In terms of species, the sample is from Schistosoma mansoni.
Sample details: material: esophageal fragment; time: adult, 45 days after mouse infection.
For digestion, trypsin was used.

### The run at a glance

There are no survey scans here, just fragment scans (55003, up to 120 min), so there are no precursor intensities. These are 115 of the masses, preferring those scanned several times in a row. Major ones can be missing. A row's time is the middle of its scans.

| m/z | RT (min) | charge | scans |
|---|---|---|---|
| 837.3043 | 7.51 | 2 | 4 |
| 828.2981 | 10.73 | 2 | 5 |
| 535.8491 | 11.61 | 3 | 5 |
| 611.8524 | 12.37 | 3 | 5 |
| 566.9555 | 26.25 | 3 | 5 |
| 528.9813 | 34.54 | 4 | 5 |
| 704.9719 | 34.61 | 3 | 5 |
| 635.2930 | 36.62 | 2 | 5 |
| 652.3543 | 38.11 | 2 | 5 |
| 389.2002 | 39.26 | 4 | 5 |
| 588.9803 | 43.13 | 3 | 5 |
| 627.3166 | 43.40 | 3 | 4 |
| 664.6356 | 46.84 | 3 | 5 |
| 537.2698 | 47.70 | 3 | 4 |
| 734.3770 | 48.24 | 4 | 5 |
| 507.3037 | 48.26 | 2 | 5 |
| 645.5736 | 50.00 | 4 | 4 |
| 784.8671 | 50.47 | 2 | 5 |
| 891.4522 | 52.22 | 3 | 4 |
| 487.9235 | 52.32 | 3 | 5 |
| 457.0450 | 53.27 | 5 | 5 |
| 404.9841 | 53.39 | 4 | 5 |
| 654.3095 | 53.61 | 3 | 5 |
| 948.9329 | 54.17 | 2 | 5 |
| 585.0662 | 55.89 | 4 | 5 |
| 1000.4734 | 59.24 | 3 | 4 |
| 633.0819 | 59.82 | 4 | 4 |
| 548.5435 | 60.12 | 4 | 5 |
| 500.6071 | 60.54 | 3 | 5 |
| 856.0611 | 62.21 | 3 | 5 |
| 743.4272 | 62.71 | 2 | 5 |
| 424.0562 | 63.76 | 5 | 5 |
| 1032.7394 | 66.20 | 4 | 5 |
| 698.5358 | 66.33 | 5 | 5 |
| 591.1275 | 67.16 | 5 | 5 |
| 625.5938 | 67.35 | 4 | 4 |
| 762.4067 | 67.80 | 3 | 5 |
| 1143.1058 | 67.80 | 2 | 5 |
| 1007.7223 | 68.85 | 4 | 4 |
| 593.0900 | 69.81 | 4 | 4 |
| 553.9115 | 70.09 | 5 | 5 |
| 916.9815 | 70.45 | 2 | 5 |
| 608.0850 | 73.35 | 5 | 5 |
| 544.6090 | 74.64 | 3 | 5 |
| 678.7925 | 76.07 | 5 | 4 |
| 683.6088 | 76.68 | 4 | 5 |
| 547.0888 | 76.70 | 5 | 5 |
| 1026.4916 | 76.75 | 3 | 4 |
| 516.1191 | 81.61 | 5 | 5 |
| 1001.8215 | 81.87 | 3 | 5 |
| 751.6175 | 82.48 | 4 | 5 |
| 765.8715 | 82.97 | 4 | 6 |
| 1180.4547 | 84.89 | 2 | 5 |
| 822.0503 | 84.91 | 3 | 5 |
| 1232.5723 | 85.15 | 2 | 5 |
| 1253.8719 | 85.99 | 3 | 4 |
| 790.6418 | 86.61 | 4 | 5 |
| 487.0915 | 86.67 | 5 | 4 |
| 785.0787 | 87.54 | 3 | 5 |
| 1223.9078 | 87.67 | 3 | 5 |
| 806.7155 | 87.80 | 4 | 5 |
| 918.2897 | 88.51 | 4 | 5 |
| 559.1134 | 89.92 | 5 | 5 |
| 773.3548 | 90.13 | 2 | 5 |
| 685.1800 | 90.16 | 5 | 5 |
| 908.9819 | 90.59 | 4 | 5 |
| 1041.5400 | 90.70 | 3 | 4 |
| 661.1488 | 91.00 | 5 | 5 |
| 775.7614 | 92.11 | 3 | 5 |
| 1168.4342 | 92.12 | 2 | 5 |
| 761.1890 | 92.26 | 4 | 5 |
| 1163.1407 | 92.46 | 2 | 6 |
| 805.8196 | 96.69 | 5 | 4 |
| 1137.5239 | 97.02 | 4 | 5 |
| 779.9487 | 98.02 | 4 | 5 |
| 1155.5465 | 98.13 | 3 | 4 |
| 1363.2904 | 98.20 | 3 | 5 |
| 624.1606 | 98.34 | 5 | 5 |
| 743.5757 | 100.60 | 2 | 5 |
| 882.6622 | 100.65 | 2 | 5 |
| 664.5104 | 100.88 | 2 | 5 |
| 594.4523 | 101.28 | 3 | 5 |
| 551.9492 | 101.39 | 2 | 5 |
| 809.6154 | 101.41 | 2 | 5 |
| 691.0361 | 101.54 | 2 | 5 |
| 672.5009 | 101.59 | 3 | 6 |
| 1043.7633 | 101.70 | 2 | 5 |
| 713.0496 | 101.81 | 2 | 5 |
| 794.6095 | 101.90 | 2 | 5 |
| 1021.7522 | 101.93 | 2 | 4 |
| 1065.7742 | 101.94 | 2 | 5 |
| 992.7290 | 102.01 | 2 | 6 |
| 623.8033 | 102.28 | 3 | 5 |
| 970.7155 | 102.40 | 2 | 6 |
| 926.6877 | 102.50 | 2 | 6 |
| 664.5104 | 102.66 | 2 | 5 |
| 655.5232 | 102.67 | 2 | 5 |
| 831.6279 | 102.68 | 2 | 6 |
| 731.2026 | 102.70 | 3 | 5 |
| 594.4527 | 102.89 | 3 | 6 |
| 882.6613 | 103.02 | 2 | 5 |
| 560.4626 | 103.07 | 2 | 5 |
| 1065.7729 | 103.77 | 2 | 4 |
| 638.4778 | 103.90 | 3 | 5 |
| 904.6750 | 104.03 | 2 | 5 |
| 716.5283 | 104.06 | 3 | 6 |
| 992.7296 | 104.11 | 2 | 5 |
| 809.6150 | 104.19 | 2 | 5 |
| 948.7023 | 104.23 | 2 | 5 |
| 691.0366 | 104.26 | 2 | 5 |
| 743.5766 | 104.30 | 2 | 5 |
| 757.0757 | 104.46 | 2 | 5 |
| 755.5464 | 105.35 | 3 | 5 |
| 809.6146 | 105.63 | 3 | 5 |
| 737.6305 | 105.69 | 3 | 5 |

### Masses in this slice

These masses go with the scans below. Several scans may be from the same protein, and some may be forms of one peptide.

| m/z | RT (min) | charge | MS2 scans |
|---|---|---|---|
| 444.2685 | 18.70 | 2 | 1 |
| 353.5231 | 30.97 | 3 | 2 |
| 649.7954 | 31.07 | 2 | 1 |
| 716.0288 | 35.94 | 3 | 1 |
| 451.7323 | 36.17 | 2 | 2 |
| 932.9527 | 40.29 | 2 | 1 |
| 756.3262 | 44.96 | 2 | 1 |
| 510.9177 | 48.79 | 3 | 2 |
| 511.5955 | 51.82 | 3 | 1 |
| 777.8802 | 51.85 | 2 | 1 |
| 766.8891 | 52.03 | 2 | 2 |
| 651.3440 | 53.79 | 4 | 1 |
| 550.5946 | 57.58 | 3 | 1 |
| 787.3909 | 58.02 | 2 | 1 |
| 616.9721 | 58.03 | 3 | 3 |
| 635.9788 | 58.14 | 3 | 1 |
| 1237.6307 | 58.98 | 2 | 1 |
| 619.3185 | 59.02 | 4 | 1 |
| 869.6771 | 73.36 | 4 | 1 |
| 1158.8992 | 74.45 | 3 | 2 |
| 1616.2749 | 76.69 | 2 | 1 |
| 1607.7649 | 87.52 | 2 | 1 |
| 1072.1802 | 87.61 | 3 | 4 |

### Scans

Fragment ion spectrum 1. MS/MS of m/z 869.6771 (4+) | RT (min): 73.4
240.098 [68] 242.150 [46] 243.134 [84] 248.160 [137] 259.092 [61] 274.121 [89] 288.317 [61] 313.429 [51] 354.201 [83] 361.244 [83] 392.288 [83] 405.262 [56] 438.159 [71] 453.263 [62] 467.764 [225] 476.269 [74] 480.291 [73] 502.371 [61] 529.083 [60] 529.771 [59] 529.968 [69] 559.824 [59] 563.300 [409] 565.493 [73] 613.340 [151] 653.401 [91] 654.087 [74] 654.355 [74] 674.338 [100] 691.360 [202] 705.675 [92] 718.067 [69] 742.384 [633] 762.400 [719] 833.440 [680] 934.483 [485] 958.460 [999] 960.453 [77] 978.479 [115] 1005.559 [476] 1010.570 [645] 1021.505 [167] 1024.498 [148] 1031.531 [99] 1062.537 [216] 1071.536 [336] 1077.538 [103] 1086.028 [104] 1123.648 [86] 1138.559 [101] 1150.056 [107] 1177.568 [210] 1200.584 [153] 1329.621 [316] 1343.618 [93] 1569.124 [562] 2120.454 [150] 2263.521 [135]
Assigned peaks: no ion series assigned
Putative peptide: none found

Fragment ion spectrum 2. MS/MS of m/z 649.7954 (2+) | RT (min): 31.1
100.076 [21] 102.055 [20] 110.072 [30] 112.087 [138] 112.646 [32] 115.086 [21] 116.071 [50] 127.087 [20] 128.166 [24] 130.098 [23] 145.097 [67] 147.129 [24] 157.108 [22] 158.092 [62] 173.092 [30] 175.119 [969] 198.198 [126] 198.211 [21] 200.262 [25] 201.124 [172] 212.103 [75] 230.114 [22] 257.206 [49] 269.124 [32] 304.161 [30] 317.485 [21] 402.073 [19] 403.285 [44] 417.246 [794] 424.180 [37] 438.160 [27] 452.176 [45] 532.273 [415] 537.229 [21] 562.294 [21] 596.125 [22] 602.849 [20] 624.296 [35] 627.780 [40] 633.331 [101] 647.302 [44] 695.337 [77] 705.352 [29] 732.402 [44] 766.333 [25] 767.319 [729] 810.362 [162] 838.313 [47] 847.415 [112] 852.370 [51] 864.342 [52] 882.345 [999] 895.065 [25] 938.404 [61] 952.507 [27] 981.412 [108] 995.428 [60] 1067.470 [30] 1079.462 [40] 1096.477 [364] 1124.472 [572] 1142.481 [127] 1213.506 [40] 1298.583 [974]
Assigned peaks: 882.35 -> b8, 1298.58 -> prec, 175.12 -> y1, 417.25 -> y3, 767.32 -> b7, 1124.47 -> b10, 532.27 -> y4, 1096.48 -> a10, 201.12 -> int(TV), 112.09 -> imm. R-NH3, 847.42 -> y7, 981.41 -> y8-NH3, 212.10 -> int(TQ-H2O), 145.10 -> a2, 158.09 -> y1-NH3, 995.43 -> b9, 864.34 -> b8-H2O, 452.18 -> b4, 647.30 -> y5, 424.18 -> a4, 173.09 -> b2, 304.16 -> y2, 157.11 -> y1-H2O, 230.11 -> int(TQ), 102.06 -> imm. E
Putative peptide: ATQETVDDLER with a sodium ion in place of a proton (+21.982 Da); the site is not settled [good]

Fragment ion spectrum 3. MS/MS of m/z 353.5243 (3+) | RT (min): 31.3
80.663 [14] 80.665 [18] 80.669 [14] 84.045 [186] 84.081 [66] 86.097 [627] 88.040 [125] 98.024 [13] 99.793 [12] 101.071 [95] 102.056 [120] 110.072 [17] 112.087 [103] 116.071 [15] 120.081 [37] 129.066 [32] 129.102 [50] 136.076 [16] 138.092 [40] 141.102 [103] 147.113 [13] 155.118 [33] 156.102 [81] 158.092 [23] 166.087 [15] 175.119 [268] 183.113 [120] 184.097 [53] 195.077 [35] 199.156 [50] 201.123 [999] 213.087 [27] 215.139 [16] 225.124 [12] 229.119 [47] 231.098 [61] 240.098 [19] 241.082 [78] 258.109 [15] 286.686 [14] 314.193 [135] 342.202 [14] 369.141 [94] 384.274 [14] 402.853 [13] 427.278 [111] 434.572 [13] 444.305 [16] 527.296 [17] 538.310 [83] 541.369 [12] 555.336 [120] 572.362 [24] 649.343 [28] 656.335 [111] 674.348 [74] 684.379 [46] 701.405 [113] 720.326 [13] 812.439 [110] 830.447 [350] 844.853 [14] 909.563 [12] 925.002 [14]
Assigned peaks: 201.12 -> a2, 86.10 -> imm. L/I, 830.45 -> y6, 175.12 -> y1, 84.05 -> imm. E-H2O, 314.19 -> y2-NH3, 88.04 -> a1, 555.34 -> y4-NH3, 102.06 -> imm. E, 701.41 -> y5, 427.28 -> y3-NH3, 812.44 -> y6-H2O, 112.09 -> imm. R-NH3, 101.07 -> imm. Q, 229.12 -> b2, 684.38 -> y5-NH3, 572.36 -> y4, 158.09 -> y1-NH3, 240.10 -> int(EQ-H2O), 527.30 -> int(EQLR), 444.31 -> y3, 258.11 -> int(EQ), 342.20 -> y5-H2O 2+, 286.69 -> y4 2+
Putative peptide: DLEEQLRR [firm]

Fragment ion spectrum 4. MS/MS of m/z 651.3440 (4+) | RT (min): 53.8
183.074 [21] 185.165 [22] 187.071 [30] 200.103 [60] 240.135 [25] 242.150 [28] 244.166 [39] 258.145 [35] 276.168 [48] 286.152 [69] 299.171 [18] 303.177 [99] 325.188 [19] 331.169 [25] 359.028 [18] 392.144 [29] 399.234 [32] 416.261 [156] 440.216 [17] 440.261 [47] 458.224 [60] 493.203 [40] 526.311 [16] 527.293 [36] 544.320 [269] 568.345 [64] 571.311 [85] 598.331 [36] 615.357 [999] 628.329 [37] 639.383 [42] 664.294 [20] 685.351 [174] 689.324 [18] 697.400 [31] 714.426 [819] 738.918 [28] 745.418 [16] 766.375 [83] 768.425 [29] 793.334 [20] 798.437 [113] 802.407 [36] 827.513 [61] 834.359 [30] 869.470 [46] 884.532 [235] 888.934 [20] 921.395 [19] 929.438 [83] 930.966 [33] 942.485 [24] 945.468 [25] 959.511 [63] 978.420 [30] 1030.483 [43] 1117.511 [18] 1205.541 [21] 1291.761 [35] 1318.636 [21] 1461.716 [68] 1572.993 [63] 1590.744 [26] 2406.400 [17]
Assigned peaks: 615.36 -> y5, 714.43 -> y6, 544.32 -> y4, 884.53 -> y8, 685.35 -> b7, 416.26 -> y3, 798.44 -> b8, 303.18 -> y2, 571.31 -> b5, 286.15 -> y2-NH3, 1461.72 -> b14, 959.51 -> y17 2+, 827.51 -> y7, 458.22 -> b4, 200.10 -> int(AQ), 276.17 -> int(KF), 628.33 -> b6, 598.33 -> y5-NH3, 527.29 -> y4-NH3, 258.15 -> b2, 399.23 -> y3-NH3, 697.40 -> y6-NH3, 392.14 -> int(FED), 242.15 -> int(QL), 240.14 -> b2-H2O, 942.49 -> b10, 299.17 -> int(QGL), 440.22 -> b4-H2O, 526.31 -> y4-H2O
Putative peptide: KEAEIGGLSGKFEDEQGLVAQLQR [firm]
Likely also present: VAPEEHPVLLTEAPLNPK (3+), giving 244.17 -> y2, 568.35 -> y5, 639.38 -> y6, 768.43 -> y7, 869.47 -> y8, 1291.76 -> y12

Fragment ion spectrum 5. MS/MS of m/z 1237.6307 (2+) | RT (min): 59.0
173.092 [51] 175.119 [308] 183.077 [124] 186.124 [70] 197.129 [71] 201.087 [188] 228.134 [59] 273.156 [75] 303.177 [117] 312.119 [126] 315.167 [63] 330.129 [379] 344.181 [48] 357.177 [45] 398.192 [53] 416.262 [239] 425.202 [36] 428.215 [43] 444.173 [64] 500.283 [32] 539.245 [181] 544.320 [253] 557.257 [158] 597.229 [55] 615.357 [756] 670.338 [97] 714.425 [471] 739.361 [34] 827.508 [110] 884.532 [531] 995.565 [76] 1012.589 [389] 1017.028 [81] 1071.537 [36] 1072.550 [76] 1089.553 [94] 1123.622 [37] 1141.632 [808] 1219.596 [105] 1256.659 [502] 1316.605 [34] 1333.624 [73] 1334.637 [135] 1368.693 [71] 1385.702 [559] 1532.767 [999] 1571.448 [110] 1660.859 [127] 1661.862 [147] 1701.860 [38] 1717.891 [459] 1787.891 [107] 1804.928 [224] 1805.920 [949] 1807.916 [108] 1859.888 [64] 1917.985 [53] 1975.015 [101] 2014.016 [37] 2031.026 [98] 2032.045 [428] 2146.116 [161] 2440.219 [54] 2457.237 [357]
Against scan 4, this peptide measures about 128.10 Da lighter. The peaks in common include that scan's y2, y3, y4, y5, y6, y7 and y8. Moved by the same mass: scan 4's b4 to 330.13 (b3 here), b7 to 557.26 (b6 here), b8 to 670.34 (b7 here), b14 to 1333.62 (b13 here).
Assigned peaks: 1532.77 -> y13, 1141.63 -> y10, 615.36 -> y5, 1385.70 -> y12, 884.53 -> y8, 1256.66 -> y11, 714.43 -> y6, 1717.89 -> y15, 2032.05 -> y19, 1012.59 -> y9, 330.13 -> b3, 175.12 -> y1, 544.32 -> y4, 416.26 -> y3, 1804.93 -> y16, 201.09 -> b2, 539.25 -> b6-H2O, 557.26 -> b6, 1661.86 -> y14 isotope, 1660.86 -> y14, 312.12 -> b3-H2O, 183.08 -> b2-H2O, 303.18 -> y2, 827.51 -> y7, 1787.89 -> y16-NH3, 1975.02 -> y18, 670.34 -> b7, 1089.55 -> b11, 995.57 -> y9-NH3, 273.16 -> int(SGK), 1333.62 -> b13, 186.12 -> int(GK), 1859.89 -> b18, 315.17 -> int(GGLS), 228.13 -> int(IGG), 1917.99 -> y17, 173.09 -> a2, 357.18 -> int(EIGG), 428.22 -> int(EQGL), 1123.62 -> y10-H2O, 2014.02 -> y19-H2O, 425.20 -> b4-H2O, 1071.54 -> b11-H2O, 739.36 -> b8-H2O, 1316.61 -> b13-NH3
Putative peptide: EAEIGGLSGKFEDEQGLVAQLQR [firm]

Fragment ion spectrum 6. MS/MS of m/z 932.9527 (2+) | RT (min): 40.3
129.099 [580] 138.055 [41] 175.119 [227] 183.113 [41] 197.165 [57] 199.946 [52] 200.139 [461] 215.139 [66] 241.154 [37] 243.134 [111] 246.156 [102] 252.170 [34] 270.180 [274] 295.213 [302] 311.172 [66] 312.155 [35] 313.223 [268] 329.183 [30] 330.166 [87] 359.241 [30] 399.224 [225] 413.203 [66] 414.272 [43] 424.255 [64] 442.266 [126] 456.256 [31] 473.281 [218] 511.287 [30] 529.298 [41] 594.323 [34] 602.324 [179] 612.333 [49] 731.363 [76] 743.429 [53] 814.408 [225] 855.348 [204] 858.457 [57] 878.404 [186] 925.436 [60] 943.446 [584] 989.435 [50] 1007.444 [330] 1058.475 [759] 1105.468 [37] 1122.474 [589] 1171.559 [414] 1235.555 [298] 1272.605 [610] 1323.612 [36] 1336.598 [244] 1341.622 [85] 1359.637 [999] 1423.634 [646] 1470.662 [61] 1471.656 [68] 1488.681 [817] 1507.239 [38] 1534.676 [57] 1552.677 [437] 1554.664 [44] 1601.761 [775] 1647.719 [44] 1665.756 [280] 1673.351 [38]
Assigned peaks: 1359.64 -> y12-CH4SO, 1488.68 -> y13-CH4SO, 1601.76 -> y14-CH4SO, 1058.48 -> y9-CH4SO, 1423.63 -> y12, 1272.61 -> y11-CH4SO, 1122.47 -> y9, 943.45 -> y8-CH4SO, 200.14 -> b2, 1552.68 -> y13, 1171.56 -> y10-CH4SO, 1007.44 -> y8, 295.21 -> b3-H2O, 1235.56 -> y10, 1665.76 -> y14, 313.22 -> b3, 1336.60 -> y11, 175.12 -> y1, 814.41 -> y7-CH4SO, 473.28 -> y4, 878.40 -> y7, 602.32 -> y5, 442.27 -> b4, 243.13 -> int(LE), 246.16 -> y2, 330.17 -> int(LES), 731.36 -> y6, 215.14 -> int(TL), 424.26 -> b4-H2O, 1534.68 -> y13-H2O, 858.46 -> b8, 743.43 -> b7, 989.44 -> y8-H2O, 612.33 -> b6-H2O, 414.27 -> a4, 183.11 -> b2-NH3, 529.30 -> b5, 312.16 -> int(LES-H2O), 456.26 -> y4-NH3, 359.24 -> y3, 511.29 -> b5-H2O
Putative peptide: AKLESTLDEM(+15.99)EENLAR [firm]

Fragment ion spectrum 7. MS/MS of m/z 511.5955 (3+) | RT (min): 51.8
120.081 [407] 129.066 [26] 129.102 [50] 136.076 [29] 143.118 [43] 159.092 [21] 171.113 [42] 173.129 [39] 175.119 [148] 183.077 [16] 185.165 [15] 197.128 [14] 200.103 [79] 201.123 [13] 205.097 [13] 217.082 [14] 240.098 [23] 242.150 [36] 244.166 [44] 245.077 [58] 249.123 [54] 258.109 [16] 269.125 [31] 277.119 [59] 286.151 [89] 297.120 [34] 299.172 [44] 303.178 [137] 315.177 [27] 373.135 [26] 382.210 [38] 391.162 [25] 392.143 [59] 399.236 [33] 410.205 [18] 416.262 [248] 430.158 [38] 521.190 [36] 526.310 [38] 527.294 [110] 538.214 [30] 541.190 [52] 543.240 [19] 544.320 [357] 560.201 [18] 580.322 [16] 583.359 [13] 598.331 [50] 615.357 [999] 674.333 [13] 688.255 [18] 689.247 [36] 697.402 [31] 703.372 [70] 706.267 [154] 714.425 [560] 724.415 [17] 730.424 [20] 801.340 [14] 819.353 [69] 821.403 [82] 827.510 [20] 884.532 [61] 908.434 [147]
Compared with scan 5, the neutral mass is about 941.48 Da lighter. Recurring here: that scan's y1, y2, y3, y4, y5, y6, y7 and y8. Shifted by that mass: scan 5's b13 to 392.14 (b3 here).
Assigned peaks: 615.36 -> y5, 714.43 -> y6, 120.08 -> imm. F, 544.32 -> y4, 416.26 -> y3, 706.27 -> b6, 175.12 -> y1, 303.18 -> y2, 527.29 -> y4-NH3, 286.15 -> y2-NH3, 200.10 -> int(AQ), 819.35 -> b7, 884.53 -> y8, 392.14 -> b3, 277.12 -> b2, 245.08 -> int(ED), 249.12 -> a2, 598.33 -> y5-NH3, 299.17 -> int(QGL), 143.12 -> int(GL-CO), 171.11 -> int(GL), 526.31 -> y4-H2O, 430.16 -> int(DEQG), 521.19 -> b4, 689.25 -> b6-NH3, 242.15 -> int(QL), 399.24 -> y3-NH3, 697.40 -> y6-NH3, 373.14 -> int(DEQ), 240.10 -> int(EQ-H2O), 827.51 -> y7, 688.26 -> b6-H2O, 258.11 -> int(EQ), 801.34 -> b7-H2O, 217.08 -> int(ED-CO)
Putative peptide: FEDEQGLVAQLQR [firm]

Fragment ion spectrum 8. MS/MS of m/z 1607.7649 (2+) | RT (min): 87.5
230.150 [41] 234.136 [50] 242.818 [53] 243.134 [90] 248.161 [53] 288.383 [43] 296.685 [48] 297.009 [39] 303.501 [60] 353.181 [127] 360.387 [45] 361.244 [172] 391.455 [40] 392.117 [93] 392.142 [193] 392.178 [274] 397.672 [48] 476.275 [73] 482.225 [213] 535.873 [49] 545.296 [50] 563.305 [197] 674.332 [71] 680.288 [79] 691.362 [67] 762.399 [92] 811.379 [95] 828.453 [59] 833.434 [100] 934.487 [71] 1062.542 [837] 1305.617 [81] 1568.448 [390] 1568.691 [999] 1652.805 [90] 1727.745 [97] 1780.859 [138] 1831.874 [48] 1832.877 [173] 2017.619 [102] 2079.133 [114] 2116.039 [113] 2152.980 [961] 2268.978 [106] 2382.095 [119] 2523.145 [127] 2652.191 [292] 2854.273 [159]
Assigned peaks: 2152.98 -> b18, 1062.54 -> y11, 482.23 -> b4, 563.31 -> y5, 1832.88 -> y17, 361.24 -> y3, 2854.27 -> b26, 1780.86 -> b15, 353.18 -> b3, 2382.10 -> b21, 833.43 -> y8, 811.38 -> b7, 762.40 -> y7, 243.13 -> int(LE), 1305.62 -> y13, 680.29 -> b6-H2O, 476.28 -> y4, 934.49 -> y9, 674.33 -> y6-NH3, 691.36 -> y6, 248.16 -> y2, 545.30 -> y5-H2O, 230.15 -> y2-H2O
Putative peptide: (-17.03)-QQLESELEEVVDRLEEQDGATAAQSDLTK [firm]

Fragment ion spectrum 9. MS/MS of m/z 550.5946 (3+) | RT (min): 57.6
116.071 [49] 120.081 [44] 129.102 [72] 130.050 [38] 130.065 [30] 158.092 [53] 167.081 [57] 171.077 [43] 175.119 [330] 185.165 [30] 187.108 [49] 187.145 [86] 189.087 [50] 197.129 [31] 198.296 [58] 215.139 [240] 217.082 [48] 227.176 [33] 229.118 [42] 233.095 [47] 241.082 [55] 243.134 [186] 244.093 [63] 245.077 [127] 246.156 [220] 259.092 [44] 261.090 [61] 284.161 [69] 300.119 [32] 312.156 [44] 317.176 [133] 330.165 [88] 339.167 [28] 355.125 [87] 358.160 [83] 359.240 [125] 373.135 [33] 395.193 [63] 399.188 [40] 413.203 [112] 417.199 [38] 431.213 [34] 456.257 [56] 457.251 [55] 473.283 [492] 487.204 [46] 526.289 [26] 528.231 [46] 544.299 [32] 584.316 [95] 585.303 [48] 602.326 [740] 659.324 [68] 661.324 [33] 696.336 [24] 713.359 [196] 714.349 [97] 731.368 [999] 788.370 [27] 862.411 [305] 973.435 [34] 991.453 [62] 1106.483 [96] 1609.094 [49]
Compared with scan 6, the neutral mass is about 215.13 Da lighter. Shared peaks include that scan's y1, y2, y3, y4, y5 and y6.
Assigned peaks: 731.37 -> y6, 602.33 -> y5, 473.28 -> y4, 175.12 -> y1, 862.41 -> y7, 215.14 -> a2, 246.16 -> y2, 713.36 -> y6-H2O, 243.13 -> b2, 245.08 -> int(DE), 359.24 -> y3, 413.20 -> b4-H2O, 714.35 -> y6-NH3, 1106.48 -> y9, 584.32 -> y5-H2O, 330.17 -> b3, 355.13 -> int(EEN-H2O), 358.16 -> int(LDE), 659.32 -> b6, 244.09 -> int(EN), 991.45 -> y8, 261.09 -> int(EM), 456.26 -> y4-NH3, 241.08 -> int(EE-H2O), 158.09 -> y1-NH3, 189.09 -> int(ST), 585.30 -> y5-NH3, 217.08 -> int(ES), 233.10 -> int(EM-CO), 312.16 -> b3-H2O, 259.09 -> int(EE), 171.08 -> int(ST-H2O), 229.12 -> int(LD), 417.20 -> int(STLD), 431.21 -> b4, 973.44 -> y8-H2O, 373.14 -> int(EEN), 544.30 -> b5, 788.37 -> b7, 526.29 -> b5-H2O
Putative peptide: LESTLDEMEENLAR [firm]

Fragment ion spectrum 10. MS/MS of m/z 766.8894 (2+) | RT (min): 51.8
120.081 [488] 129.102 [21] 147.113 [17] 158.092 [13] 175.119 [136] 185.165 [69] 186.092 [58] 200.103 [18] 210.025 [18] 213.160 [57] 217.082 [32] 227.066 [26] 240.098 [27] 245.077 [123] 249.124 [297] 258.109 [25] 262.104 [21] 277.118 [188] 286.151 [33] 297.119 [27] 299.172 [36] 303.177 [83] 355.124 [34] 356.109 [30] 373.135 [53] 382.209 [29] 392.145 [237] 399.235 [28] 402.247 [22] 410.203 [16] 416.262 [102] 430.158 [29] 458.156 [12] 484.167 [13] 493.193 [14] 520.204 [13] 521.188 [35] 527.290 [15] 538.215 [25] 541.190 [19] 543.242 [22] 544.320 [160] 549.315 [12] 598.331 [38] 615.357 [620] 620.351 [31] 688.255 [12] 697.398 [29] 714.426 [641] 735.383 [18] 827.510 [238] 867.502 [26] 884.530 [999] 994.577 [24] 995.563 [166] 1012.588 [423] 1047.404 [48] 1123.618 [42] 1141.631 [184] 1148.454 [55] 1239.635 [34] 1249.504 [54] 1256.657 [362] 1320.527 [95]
The same neutral mass as scan 7, in a different charge state and at about the same time. Recurring here: that scan's y1, y2, y3, y4, y5, y6, y7 and y8.
Assigned peaks: 884.53 -> y8, 714.43 -> y6, 615.36 -> y5, 120.08 -> imm. F, 1012.59 -> y9, 1256.66 -> y11, 249.12 -> a2, 827.51 -> y7, 392.15 -> b3, 277.12 -> b2, 1141.63 -> y10, 995.56 -> y9-NH3, 544.32 -> y4, 175.12 -> y1, 245.08 -> int(ED), 416.26 -> y3, 303.18 -> y2, 185.17 -> int(LV-CO), 213.16 -> int(LV), 373.14 -> int(DEQ), 1123.62 -> y10-H2O, 598.33 -> y5-NH3, 299.17 -> int(QGL), 521.19 -> b4, 1239.64 -> y11-NH3, 355.12 -> int(DEQ-H2O), 286.15 -> y2-NH3, 217.08 -> int(ED-CO), 697.40 -> y6-NH3, 430.16 -> int(DEQG), 399.24 -> y3-NH3, 240.10 -> int(EQ-H2O), 867.50 -> y8-NH3, 227.07 -> int(ED-H2O), 258.11 -> int(EQ), 200.10 -> int(AQ), 527.29 -> y4-NH3, 493.19 -> a4, 158.09 -> y1-NH3, 688.26 -> b6-H2O
Putative peptide: FEDEQGLVAQLQR [firm]

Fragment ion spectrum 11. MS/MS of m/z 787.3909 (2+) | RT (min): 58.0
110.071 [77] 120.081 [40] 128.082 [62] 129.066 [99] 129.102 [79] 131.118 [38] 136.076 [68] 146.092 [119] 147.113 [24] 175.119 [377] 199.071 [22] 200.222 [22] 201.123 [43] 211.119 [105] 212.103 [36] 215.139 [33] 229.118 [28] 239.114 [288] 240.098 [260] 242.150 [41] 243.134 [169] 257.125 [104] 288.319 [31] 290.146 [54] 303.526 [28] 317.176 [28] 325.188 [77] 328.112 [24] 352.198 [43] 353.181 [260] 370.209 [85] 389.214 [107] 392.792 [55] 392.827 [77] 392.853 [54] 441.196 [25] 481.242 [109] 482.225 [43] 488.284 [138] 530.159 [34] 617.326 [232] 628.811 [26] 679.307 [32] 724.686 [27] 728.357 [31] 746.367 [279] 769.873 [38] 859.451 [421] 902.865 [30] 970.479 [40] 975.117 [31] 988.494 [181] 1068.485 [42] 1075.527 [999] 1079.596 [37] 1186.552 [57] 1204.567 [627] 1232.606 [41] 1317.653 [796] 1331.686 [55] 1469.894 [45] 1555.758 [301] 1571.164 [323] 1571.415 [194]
Assigned peaks: 1075.53 -> y9, 1317.65 -> y11, 1204.57 -> y10, 859.45 -> y7, 175.12 -> y1, 239.11 -> b2-H2O, 746.37 -> y6, 353.18 -> b3-NH3, 240.10 -> b2-NH3, 617.33 -> y5, 988.49 -> y8, 243.13 -> int(LE), 488.28 -> y4, 481.24 -> b4-H2O, 389.21 -> y3, 257.13 -> b2, 370.21 -> b3, 1186.55 -> y10-H2O, 290.15 -> y2, 482.23 -> b4-NH3, 352.20 -> b3-H2O, 201.12 -> int(EV-CO), 1068.49 -> b9-H2O, 242.15 -> int(QL), 970.48 -> y8-H2O, 215.14 -> int(LE-CO), 728.36 -> y6-H2O, 229.12 -> int(EV)
Putative peptide: QQLESELEEVVDR [firm]

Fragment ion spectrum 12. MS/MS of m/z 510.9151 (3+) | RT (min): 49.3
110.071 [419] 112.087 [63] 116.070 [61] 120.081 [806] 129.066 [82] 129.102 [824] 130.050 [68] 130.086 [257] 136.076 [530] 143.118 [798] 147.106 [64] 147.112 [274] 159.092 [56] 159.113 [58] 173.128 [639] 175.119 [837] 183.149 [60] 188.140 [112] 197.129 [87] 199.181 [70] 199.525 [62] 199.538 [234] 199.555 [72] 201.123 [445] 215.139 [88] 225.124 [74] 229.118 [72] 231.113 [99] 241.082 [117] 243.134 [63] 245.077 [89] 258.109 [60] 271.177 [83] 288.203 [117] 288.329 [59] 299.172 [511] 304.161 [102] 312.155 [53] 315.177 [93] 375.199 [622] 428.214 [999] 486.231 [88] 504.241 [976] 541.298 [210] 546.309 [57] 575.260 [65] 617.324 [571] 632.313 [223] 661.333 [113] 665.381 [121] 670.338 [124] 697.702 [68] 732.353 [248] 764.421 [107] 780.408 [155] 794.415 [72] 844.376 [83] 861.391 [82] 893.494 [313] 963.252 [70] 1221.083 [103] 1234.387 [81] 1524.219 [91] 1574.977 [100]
Assigned peaks: 428.21 -> b3, 504.24 -> y4, 175.12 -> y1, 143.12 -> a1, 375.20 -> y3, 617.32 -> y5, 299.17 -> b2, 201.12 -> int(DL-CO), 732.35 -> y6, 541.30 -> b4, 670.34 -> b5, 304.16 -> y2, 245.08 -> int(ED), 486.23 -> y4-H2O, 215.14 -> int(EL-CO), 844.38 -> y7-NH3, 271.18 -> a2, 861.39 -> y7, 225.12 -> int(EL-H2O), 229.12 -> int(DL), 112.09 -> imm. R-NH3, 243.13 -> int(EL), 258.11 -> int(QE)
Putative peptide: (+57.02)-IQELEEDLEAER [fair]

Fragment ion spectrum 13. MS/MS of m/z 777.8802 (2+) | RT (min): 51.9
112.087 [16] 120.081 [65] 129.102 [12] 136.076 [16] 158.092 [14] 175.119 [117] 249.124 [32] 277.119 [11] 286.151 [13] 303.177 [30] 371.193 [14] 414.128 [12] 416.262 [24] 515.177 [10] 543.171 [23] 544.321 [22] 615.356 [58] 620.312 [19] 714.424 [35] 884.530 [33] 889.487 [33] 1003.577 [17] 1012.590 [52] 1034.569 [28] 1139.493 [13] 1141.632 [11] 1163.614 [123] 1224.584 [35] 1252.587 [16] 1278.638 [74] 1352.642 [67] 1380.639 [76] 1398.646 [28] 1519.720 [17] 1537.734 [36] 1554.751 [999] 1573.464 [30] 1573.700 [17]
Against scan 7, the neutral mass is about 21.98 Da heavier. Shared peaks include scan 7's b2, y1, y2, y3, y4, y5, y6 and y8. Shifted by that mass: that scan's b4 to 543.17.
Assigned peaks: 1554.75 -> prec, 1163.61 -> y10, 175.12 -> y1, 1380.64 -> b12, 1278.64 -> y11, 1352.64 -> a12, 120.08 -> imm. F, 615.36 -> y5, 1012.59 -> y9, 1224.58 -> a11, 714.42 -> y6, 884.53 -> y8, 249.12 -> a2, 303.18 -> y2, 416.26 -> y3, 543.17 -> b4, 544.32 -> y4, 112.09 -> imm. R-NH3, 1252.59 -> b11, 158.09 -> y1-NH3, 1139.49 -> b10, 286.15 -> y2-NH3, 277.12 -> b2, 515.18 -> a4
Putative peptide: FEDEQGLVAQLQR with a sodium ion in place of a proton (+21.982 Da); the site is not settled [good]

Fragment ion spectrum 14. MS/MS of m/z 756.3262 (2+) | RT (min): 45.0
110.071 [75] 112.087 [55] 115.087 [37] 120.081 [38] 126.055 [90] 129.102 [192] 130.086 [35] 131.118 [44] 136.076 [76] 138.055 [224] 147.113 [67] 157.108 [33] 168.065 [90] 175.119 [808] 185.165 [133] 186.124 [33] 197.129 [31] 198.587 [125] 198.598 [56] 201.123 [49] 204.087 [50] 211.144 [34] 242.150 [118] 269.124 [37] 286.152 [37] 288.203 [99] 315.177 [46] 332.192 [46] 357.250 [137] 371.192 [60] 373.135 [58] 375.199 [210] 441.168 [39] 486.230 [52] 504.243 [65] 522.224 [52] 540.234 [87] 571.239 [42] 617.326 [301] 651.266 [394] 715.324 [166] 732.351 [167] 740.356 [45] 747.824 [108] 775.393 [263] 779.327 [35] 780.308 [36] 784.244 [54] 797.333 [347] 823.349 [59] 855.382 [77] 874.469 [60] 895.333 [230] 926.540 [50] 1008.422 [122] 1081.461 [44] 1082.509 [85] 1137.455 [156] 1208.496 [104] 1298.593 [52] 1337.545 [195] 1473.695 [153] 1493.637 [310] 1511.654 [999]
Assigned peaks: 1511.65 -> prec, 175.12 -> y1, 651.27 -> b5, 617.33 -> y5, 895.33 -> b7, 375.20 -> y3, 1337.55 -> b11, 732.35 -> y6, 715.32 -> y6-NH3, 1137.46 -> b9, 1008.42 -> b8, 242.15 -> b2, 747.82 -> prec-NH3 2+, 1208.50 -> b10, 504.24 -> y4, 371.19 -> b3, 112.09 -> imm. R-NH3, 486.23 -> y4-H2O, 571.24 -> y9 2+, 286.15 -> y2-H2O, 780.31 -> b6, 157.11 -> y1-H2O
Putative peptide: IQELEEDLEAER with a calcium ion in place of two protons (+37.947 Da) (unlocalised) [good]

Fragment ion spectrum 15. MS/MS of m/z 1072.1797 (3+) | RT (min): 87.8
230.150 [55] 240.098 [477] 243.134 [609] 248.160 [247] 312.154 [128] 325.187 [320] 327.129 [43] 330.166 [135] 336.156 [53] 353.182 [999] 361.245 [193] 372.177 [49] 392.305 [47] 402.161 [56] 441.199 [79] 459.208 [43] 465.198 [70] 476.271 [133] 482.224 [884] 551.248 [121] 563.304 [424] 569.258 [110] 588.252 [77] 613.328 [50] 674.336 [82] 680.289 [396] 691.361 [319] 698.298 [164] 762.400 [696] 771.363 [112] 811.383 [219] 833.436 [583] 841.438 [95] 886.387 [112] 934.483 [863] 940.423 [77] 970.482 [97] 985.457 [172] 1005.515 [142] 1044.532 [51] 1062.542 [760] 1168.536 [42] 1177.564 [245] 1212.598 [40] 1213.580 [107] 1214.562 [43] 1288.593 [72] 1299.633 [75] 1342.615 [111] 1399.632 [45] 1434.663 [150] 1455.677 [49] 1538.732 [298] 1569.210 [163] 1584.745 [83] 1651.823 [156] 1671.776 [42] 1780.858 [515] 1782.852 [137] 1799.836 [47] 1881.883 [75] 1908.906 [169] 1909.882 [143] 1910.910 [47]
Same neutral mass as scan 8, in a different charge state and at about the same time. Shared peaks include that scan's y3, y4, y5, y6, y7, y8, y9 and y11.
Assigned peaks: 353.18 -> b3, 482.22 -> b4, 934.48 -> y9, 1062.54 -> y11, 762.40 -> y7, 243.13 -> int(LE), 833.44 -> y8, 1780.86 -> b15, 240.10 -> b2, 563.30 -> y5, 680.29 -> b6-H2O, 325.19 -> a3, 691.36 -> y6, 1538.73 -> b13, 248.16 -> y2, 1177.56 -> y12, 811.38 -> b7, 361.25 -> y3, 698.30 -> b6, 1651.82 -> b14, 1434.66 -> y14, 1005.52 -> y10, 330.17 -> int(LES), 476.27 -> y4, 312.15 -> int(LES-H2O), 551.25 -> b5-H2O, 569.26 -> b5, 674.34 -> y6-NH3, 940.42 -> b8, 1288.59 -> y13-NH3, 465.20 -> b4-NH3, 402.16 -> int(AQSD), 230.15 -> y2-H2O, 336.16 -> b3-NH3, 1044.53 -> y11-H2O, 372.18 -> int(ELE), 459.21 -> int(LESE), 1168.54 -> b10
Putative peptide: (-17.03)-QQLESELEEVVDRLEEQDGATAAQSDLTK [firm]

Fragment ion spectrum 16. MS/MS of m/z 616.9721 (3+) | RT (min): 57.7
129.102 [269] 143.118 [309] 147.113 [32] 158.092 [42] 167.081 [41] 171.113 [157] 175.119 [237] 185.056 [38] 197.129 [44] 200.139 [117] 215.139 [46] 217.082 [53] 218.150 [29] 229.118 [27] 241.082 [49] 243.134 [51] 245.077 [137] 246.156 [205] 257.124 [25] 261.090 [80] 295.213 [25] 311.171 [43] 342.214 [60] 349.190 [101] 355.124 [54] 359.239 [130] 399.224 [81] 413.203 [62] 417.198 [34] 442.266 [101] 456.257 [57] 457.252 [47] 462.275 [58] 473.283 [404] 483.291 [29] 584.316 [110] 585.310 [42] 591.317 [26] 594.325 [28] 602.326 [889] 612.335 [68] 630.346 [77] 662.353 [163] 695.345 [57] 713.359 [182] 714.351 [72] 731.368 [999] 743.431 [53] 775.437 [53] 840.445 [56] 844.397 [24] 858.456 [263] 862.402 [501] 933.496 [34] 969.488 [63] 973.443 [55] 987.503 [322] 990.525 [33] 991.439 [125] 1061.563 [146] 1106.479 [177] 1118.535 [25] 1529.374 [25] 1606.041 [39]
Relative to scan 6, the neutral mass is about 16.00 Da lighter. The peaks in common include that scan's b7, b8, y1, y2, y3, y4, y5 and y6. Moved by the same mass: scan 6's y7 to 862.40, y9 to 1106.48.
Assigned peaks: 731.37 -> y6, 602.33 -> y5, 862.40 -> y7, 473.28 -> y4, 987.50 -> b9, 858.46 -> b8, 175.12 -> y1, 246.16 -> y2, 713.36 -> y6-H2O, 1106.48 -> y9, 245.08 -> int(DE), 359.24 -> y3, 200.14 -> b2, 584.32 -> y5-H2O, 442.27 -> b4, 261.09 -> int(EM), 630.35 -> b6, 612.34 -> b6-H2O, 969.49 -> b9-H2O, 342.21 -> y3-NH3, 456.26 -> y4-NH3, 840.45 -> b8-H2O, 973.44 -> y8-H2O, 743.43 -> b7, 217.08 -> int(ES), 243.13 -> int(LE), 215.14 -> int(TL), 197.13 -> int(TL-H2O), 158.09 -> y1-NH3, 417.20 -> int(STLD), 229.12 -> int(LD), 1118.54 -> b10, 295.21 -> b3-H2O, 844.40 -> y7-H2O
Putative peptide: AKLESTLDEMEENLAR [good]

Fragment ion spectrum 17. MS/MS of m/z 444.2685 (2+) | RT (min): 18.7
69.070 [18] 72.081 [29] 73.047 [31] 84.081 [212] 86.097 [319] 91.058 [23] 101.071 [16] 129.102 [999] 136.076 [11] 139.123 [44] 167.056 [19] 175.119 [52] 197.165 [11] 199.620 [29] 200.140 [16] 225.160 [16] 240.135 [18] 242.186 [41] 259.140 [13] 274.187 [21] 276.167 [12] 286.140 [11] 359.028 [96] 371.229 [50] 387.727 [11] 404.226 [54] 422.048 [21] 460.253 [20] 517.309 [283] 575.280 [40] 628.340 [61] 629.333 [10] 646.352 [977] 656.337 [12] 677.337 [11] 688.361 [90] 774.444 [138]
Assigned peaks: 646.35 -> y5, 86.10 -> imm. L/I, 517.31 -> y4, 84.08 -> imm. K-NH3, 774.44 -> y6, 628.34 -> y5-H2O, 404.23 -> y3, 175.12 -> y1, 371.23 -> b3, 242.19 -> b2, 225.16 -> b2-NH3, 101.07 -> imm. Q, 259.14 -> y2-NH3, 276.17 -> y2, 387.73 -> y6 2+
Putative peptide: IKELQTR [firm]

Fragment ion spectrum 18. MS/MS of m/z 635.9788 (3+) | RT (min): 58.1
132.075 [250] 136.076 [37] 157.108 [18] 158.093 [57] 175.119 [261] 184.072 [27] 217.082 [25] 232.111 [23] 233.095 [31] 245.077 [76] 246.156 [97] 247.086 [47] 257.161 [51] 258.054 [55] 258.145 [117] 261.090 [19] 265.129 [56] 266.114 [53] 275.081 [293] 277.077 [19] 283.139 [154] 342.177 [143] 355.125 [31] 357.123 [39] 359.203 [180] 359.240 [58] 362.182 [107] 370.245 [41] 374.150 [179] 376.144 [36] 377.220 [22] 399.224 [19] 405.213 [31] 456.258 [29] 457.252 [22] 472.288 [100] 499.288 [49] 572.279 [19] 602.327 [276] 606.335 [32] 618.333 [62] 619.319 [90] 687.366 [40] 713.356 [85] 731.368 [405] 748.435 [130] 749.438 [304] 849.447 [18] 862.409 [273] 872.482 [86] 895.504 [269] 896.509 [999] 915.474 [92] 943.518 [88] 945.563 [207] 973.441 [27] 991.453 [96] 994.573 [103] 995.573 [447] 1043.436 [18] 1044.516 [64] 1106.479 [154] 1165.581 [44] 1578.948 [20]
Against scan 16, this peptide measures about 57.02 Da heavier. Recurring here: that scan's y1, y2, y3, y5, y6, y7 and y9. Shifted by that mass: scan 16's b2 to 257.16, b4 to 499.29, b6 to 687.37, b8 to 915.47, b9 to 1044.52.
Assigned peaks: 731.37 -> y6, 602.33 -> y5, 862.41 -> y7, 175.12 -> y1, 1106.48 -> y9, 246.16 -> y2, 991.45 -> y8, 915.47 -> b8, 713.36 -> y6-H2O, 1044.52 -> b9, 359.24 -> y3, 158.09 -> y1-NH3, 257.16 -> b2, 499.29 -> b4, 370.25 -> b3, 687.37 -> b6, 456.26 -> y4-NH3, 973.44 -> y8-H2O, 157.11 -> y1-H2O
Putative peptide: (+57.02)-AKLESTLDEMEENLAR [fair]

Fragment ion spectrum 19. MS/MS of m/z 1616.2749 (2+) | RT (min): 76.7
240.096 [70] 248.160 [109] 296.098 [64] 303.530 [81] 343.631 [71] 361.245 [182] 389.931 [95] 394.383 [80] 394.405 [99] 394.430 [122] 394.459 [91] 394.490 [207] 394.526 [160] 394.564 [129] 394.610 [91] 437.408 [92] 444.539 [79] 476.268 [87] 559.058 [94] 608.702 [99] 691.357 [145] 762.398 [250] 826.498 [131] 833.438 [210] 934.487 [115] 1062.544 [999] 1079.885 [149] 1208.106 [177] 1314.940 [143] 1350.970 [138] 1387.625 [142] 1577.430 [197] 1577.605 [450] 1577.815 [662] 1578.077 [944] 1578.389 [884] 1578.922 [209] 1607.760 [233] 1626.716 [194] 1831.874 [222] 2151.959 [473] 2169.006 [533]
Relative to scan 15, the neutral mass is about 17.02 Da heavier. Recurring here: scan 15's y2, y3, y4, y6, y7, y8, y9 and y11.
Assigned peaks: 1062.54 -> y11, 762.40 -> y7, 1607.76 -> prec-NH3 2+, 833.44 -> y8, 361.25 -> y3, 691.36 -> y6, 934.49 -> y9, 248.16 -> y2, 476.27 -> y4, 240.10 -> b2-NH3
Putative peptide: QQLESELEEVVDRLEEQDGATAAQSDLTK [good]

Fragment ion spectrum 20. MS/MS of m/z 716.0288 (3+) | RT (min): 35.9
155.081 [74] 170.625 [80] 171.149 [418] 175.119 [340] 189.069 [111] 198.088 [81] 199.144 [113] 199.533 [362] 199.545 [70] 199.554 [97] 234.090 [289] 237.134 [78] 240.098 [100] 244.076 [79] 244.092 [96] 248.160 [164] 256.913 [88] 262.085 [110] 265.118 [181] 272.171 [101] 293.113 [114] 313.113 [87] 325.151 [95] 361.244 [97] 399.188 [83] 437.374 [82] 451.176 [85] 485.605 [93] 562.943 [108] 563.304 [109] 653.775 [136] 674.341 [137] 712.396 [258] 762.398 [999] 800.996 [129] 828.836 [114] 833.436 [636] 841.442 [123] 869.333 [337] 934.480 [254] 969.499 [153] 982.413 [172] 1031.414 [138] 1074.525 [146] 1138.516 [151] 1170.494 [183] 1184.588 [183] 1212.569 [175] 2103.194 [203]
Against scan 19, this peptide measures about 1085.47 Da lighter. Shared peaks include that scan's y2, y3, y7, y8 and y9.
Assigned peaks: 762.40 -> y7, 833.44 -> y8, 171.15 -> a2, 712.40 -> b6, 934.48 -> y9, 248.16 -> y2, 969.50 -> b8, 674.34 -> y6-NH3, 841.44 -> b7, 199.14 -> b2, 563.30 -> y5, 361.24 -> y3, 244.09 -> int(QD)
Putative peptide: VVDRLEEQDGATAAQSDLTK [firm]

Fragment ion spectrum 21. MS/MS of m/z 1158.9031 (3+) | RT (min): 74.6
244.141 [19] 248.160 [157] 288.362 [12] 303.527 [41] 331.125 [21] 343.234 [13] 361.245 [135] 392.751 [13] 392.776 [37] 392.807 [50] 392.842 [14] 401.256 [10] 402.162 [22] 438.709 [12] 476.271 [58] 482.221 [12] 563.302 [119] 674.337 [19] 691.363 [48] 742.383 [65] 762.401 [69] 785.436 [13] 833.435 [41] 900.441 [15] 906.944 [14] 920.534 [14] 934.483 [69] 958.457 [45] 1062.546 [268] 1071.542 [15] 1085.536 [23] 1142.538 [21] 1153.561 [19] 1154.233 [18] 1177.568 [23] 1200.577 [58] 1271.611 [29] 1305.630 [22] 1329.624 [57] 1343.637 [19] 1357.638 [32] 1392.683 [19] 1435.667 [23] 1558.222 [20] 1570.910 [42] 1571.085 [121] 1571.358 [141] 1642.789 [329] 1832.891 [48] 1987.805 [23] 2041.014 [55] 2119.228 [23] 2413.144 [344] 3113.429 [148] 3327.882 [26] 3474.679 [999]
Relative to scan 19, this peptide measures about 243.15 Da heavier. Shared peaks include that scan's y2, y3, y4, y6, y7, y8, y9 and y11.
Assigned peaks: 3474.68 -> prec, 2413.14 -> b20, 1642.79 -> b14, 1062.55 -> y11, 248.16 -> y2, 361.25 -> y3, 563.30 -> y5, 762.40 -> y7, 934.48 -> y9, 742.38 -> b6, 476.27 -> y4, 1200.58 -> b10, 1329.62 -> b11, 2041.01 -> b17, 691.36 -> y6, 1832.89 -> y17, 958.46 -> b8, 833.44 -> y8, 1177.57 -> y12, 1085.54 -> b18 2+, 1305.63 -> y13, 402.16 -> int(AQSD), 331.13 -> int(QSD), 244.14 -> b2, 674.34 -> y6-NH3, 1071.54 -> b9, 343.23 -> y3-H2O
Putative peptide: SRQQLESELEEVVDRLEEQDGATAAQSDLTK [firm]

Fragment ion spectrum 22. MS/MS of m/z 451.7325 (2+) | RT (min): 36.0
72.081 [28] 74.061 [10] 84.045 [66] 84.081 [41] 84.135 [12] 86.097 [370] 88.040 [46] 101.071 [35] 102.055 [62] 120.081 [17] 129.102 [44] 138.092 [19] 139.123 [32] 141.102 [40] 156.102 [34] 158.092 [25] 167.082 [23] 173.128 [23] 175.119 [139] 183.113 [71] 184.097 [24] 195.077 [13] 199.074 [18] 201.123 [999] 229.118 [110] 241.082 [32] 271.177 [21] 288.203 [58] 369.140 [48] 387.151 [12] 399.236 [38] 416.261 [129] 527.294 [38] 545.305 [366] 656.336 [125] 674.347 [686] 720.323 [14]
Compared with scan 3, the neutral mass is about 156.10 Da lighter. Recurring here: scan 3's b2 and y1. Moved by the same mass: scan 3's y3 to 288.20 (y2 here), y4 to 416.26 (y3 here), y5 to 545.31 (y4 here), y6 to 674.35 (y5 here).
Assigned peaks: 201.12 -> a2, 674.35 -> y5, 86.10 -> imm. L/I, 545.31 -> y4, 175.12 -> y1, 416.26 -> y3, 656.34 -> y5-H2O, 229.12 -> b2, 84.05 -> imm. E-H2O, 102.06 -> imm. E, 288.20 -> y2, 369.14 -> int(EEQ-H2O), 88.04 -> a1, 527.29 -> y4-H2O, 399.24 -> y3-NH3, 101.07 -> imm. Q, 158.09 -> y1-NH3, 271.18 -> y2-NH3, 387.15 -> int(EEQ)
Putative peptide: DLEEQLR [firm]

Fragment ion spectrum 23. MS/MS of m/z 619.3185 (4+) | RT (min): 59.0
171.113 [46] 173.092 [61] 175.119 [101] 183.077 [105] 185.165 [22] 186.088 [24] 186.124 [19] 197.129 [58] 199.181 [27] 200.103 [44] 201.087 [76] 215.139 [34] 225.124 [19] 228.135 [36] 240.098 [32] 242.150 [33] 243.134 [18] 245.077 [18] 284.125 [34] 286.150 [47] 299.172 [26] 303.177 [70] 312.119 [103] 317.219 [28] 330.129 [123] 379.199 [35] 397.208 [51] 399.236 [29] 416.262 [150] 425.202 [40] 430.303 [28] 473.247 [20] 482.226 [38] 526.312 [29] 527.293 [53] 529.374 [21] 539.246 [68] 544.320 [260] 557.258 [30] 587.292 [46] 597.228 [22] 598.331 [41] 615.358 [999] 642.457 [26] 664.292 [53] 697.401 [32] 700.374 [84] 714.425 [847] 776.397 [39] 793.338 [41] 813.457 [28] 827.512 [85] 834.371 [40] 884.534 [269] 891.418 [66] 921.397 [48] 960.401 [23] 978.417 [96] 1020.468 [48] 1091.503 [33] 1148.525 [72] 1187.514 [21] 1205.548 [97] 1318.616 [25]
Same neutral mass as scan 5, at another charge and at about the same time. The peaks in common include scan 5's y1, y2, y3, y4, y5, y6, y7 and y8.
Assigned peaks: 615.36 -> y5, 714.43 -> y6, 884.53 -> y8, 544.32 -> y4, 416.26 -> y3, 330.13 -> b3, 183.08 -> b2-H2O, 312.12 -> b3-H2O, 175.12 -> y1, 827.51 -> y7, 201.09 -> b2, 303.18 -> y2, 539.25 -> b6-H2O, 173.09 -> a2, 527.29 -> y4-NH3, 286.15 -> y2-NH3, 171.11 -> int(IG), 200.10 -> int(AQ), 598.33 -> y5-NH3, 425.20 -> b4-H2O, 482.23 -> b5-H2O, 228.14 -> int(IGG), 215.14 -> int(EI-CO), 242.15 -> int(QL), 697.40 -> y6-NH3, 557.26 -> b6, 526.31 -> y4-H2O, 399.24 -> y3-NH3, 299.17 -> int(QGL), 186.09 -> int(QG), 186.12 -> int(GK), 225.12 -> int(EI-H2O), 243.13 -> int(EI), 245.08 -> int(ED)
Putative peptide: EAEIGGLSGKFEDEQGLVAQLQR [firm]

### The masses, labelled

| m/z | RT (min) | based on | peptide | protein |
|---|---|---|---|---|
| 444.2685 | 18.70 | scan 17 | IKELQTR | Paramyosin (A0A3Q0KIP4) |
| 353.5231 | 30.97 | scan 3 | DLEEQLRR | Paramyosin (A0A3Q0KIP4) |
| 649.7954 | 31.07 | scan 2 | ATQETVDDLER, carrying a sodium ion in place of a proton (+21.982 Da) at an undetermined site | Paramyosin (A0A3Q0KIP4) |
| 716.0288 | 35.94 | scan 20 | VVDRLEEQDGATAAQSDLTK | Paramyosin (A0A3Q0KIP4) |
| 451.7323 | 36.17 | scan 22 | DLEEQLR | Paramyosin (A0A3Q0KIP4) |
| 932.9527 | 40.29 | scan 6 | AKLESTLDEM(+15.99)EENLAR | Paramyosin (A0A3Q0KIP4) |
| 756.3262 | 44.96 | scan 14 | IQELEEDLEAER with a calcium ion in place of two protons (+37.947 Da); the site is not settled | Paramyosin (A0A3Q0KIP4) |
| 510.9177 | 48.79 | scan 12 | (+57.02)-IQELEEDLEAER (uncertain) | Paramyosin (A0A3Q0KIP4), if the peptide is right |
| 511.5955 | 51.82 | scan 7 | FEDEQGLVAQLQR | Paramyosin (A0A3Q0KIP4) |
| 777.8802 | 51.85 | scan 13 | FEDEQGLVAQLQR with a sodium ion in place of a proton (+21.982 Da) (unlocalised) | Paramyosin (A0A3Q0KIP4) |
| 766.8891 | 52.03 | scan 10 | FEDEQGLVAQLQR | Paramyosin (A0A3Q0KIP4) |
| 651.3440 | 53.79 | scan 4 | KEAEIGGLSGKFEDEQGLVAQLQR | Paramyosin (A0A3Q0KIP4) |
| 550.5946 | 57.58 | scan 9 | LESTLDEMEENLAR | Paramyosin (A0A3Q0KIP4) |
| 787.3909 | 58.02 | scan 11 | QQLESELEEVVDR | Paramyosin (A0A3Q0KIP4) |
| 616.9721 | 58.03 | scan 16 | AKLESTLDEMEENLAR | Paramyosin (A0A3Q0KIP4) |
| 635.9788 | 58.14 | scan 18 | (+57.02)-AKLESTLDEMEENLAR (uncertain) | Paramyosin (A0A3Q0KIP4), if the peptide is right |
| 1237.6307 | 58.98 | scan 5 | EAEIGGLSGKFEDEQGLVAQLQR | Paramyosin (A0A3Q0KIP4) |
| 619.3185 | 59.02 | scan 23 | EAEIGGLSGKFEDEQGLVAQLQR | Paramyosin (A0A3Q0KIP4) |
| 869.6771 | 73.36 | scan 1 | unknown | - |
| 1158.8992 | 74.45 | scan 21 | SRQQLESELEEVVDRLEEQDGATAAQSDLTK | Paramyosin (A0A3Q0KIP4) |
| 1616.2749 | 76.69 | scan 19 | QQLESELEEVVDRLEEQDGATAAQSDLTK | Paramyosin (A0A3Q0KIP4) |
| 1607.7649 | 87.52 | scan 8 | (-17.03)-QQLESELEEVVDRLEEQDGATAAQSDLTK | Paramyosin (A0A3Q0KIP4) |
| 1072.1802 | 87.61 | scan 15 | (-17.03)-QQLESELEEVVDRLEEQDGATAAQSDLTK | Paramyosin (A0A3Q0KIP4) |

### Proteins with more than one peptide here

- Scans 2, 3, 4, 5, 6, 7, 8, 9, 10, 11, 13, 14, 15, 16, 17, 19, 20, 21, 22 and 23: 14 peptides of Paramyosin (A0A3Q0KIP4). These scans cover residues 1011-1026, 1047-1057, 1061-1092, 1094-1112 and 1121-1151 of its 1946 residues. Scans 12 and 18 may belong here too.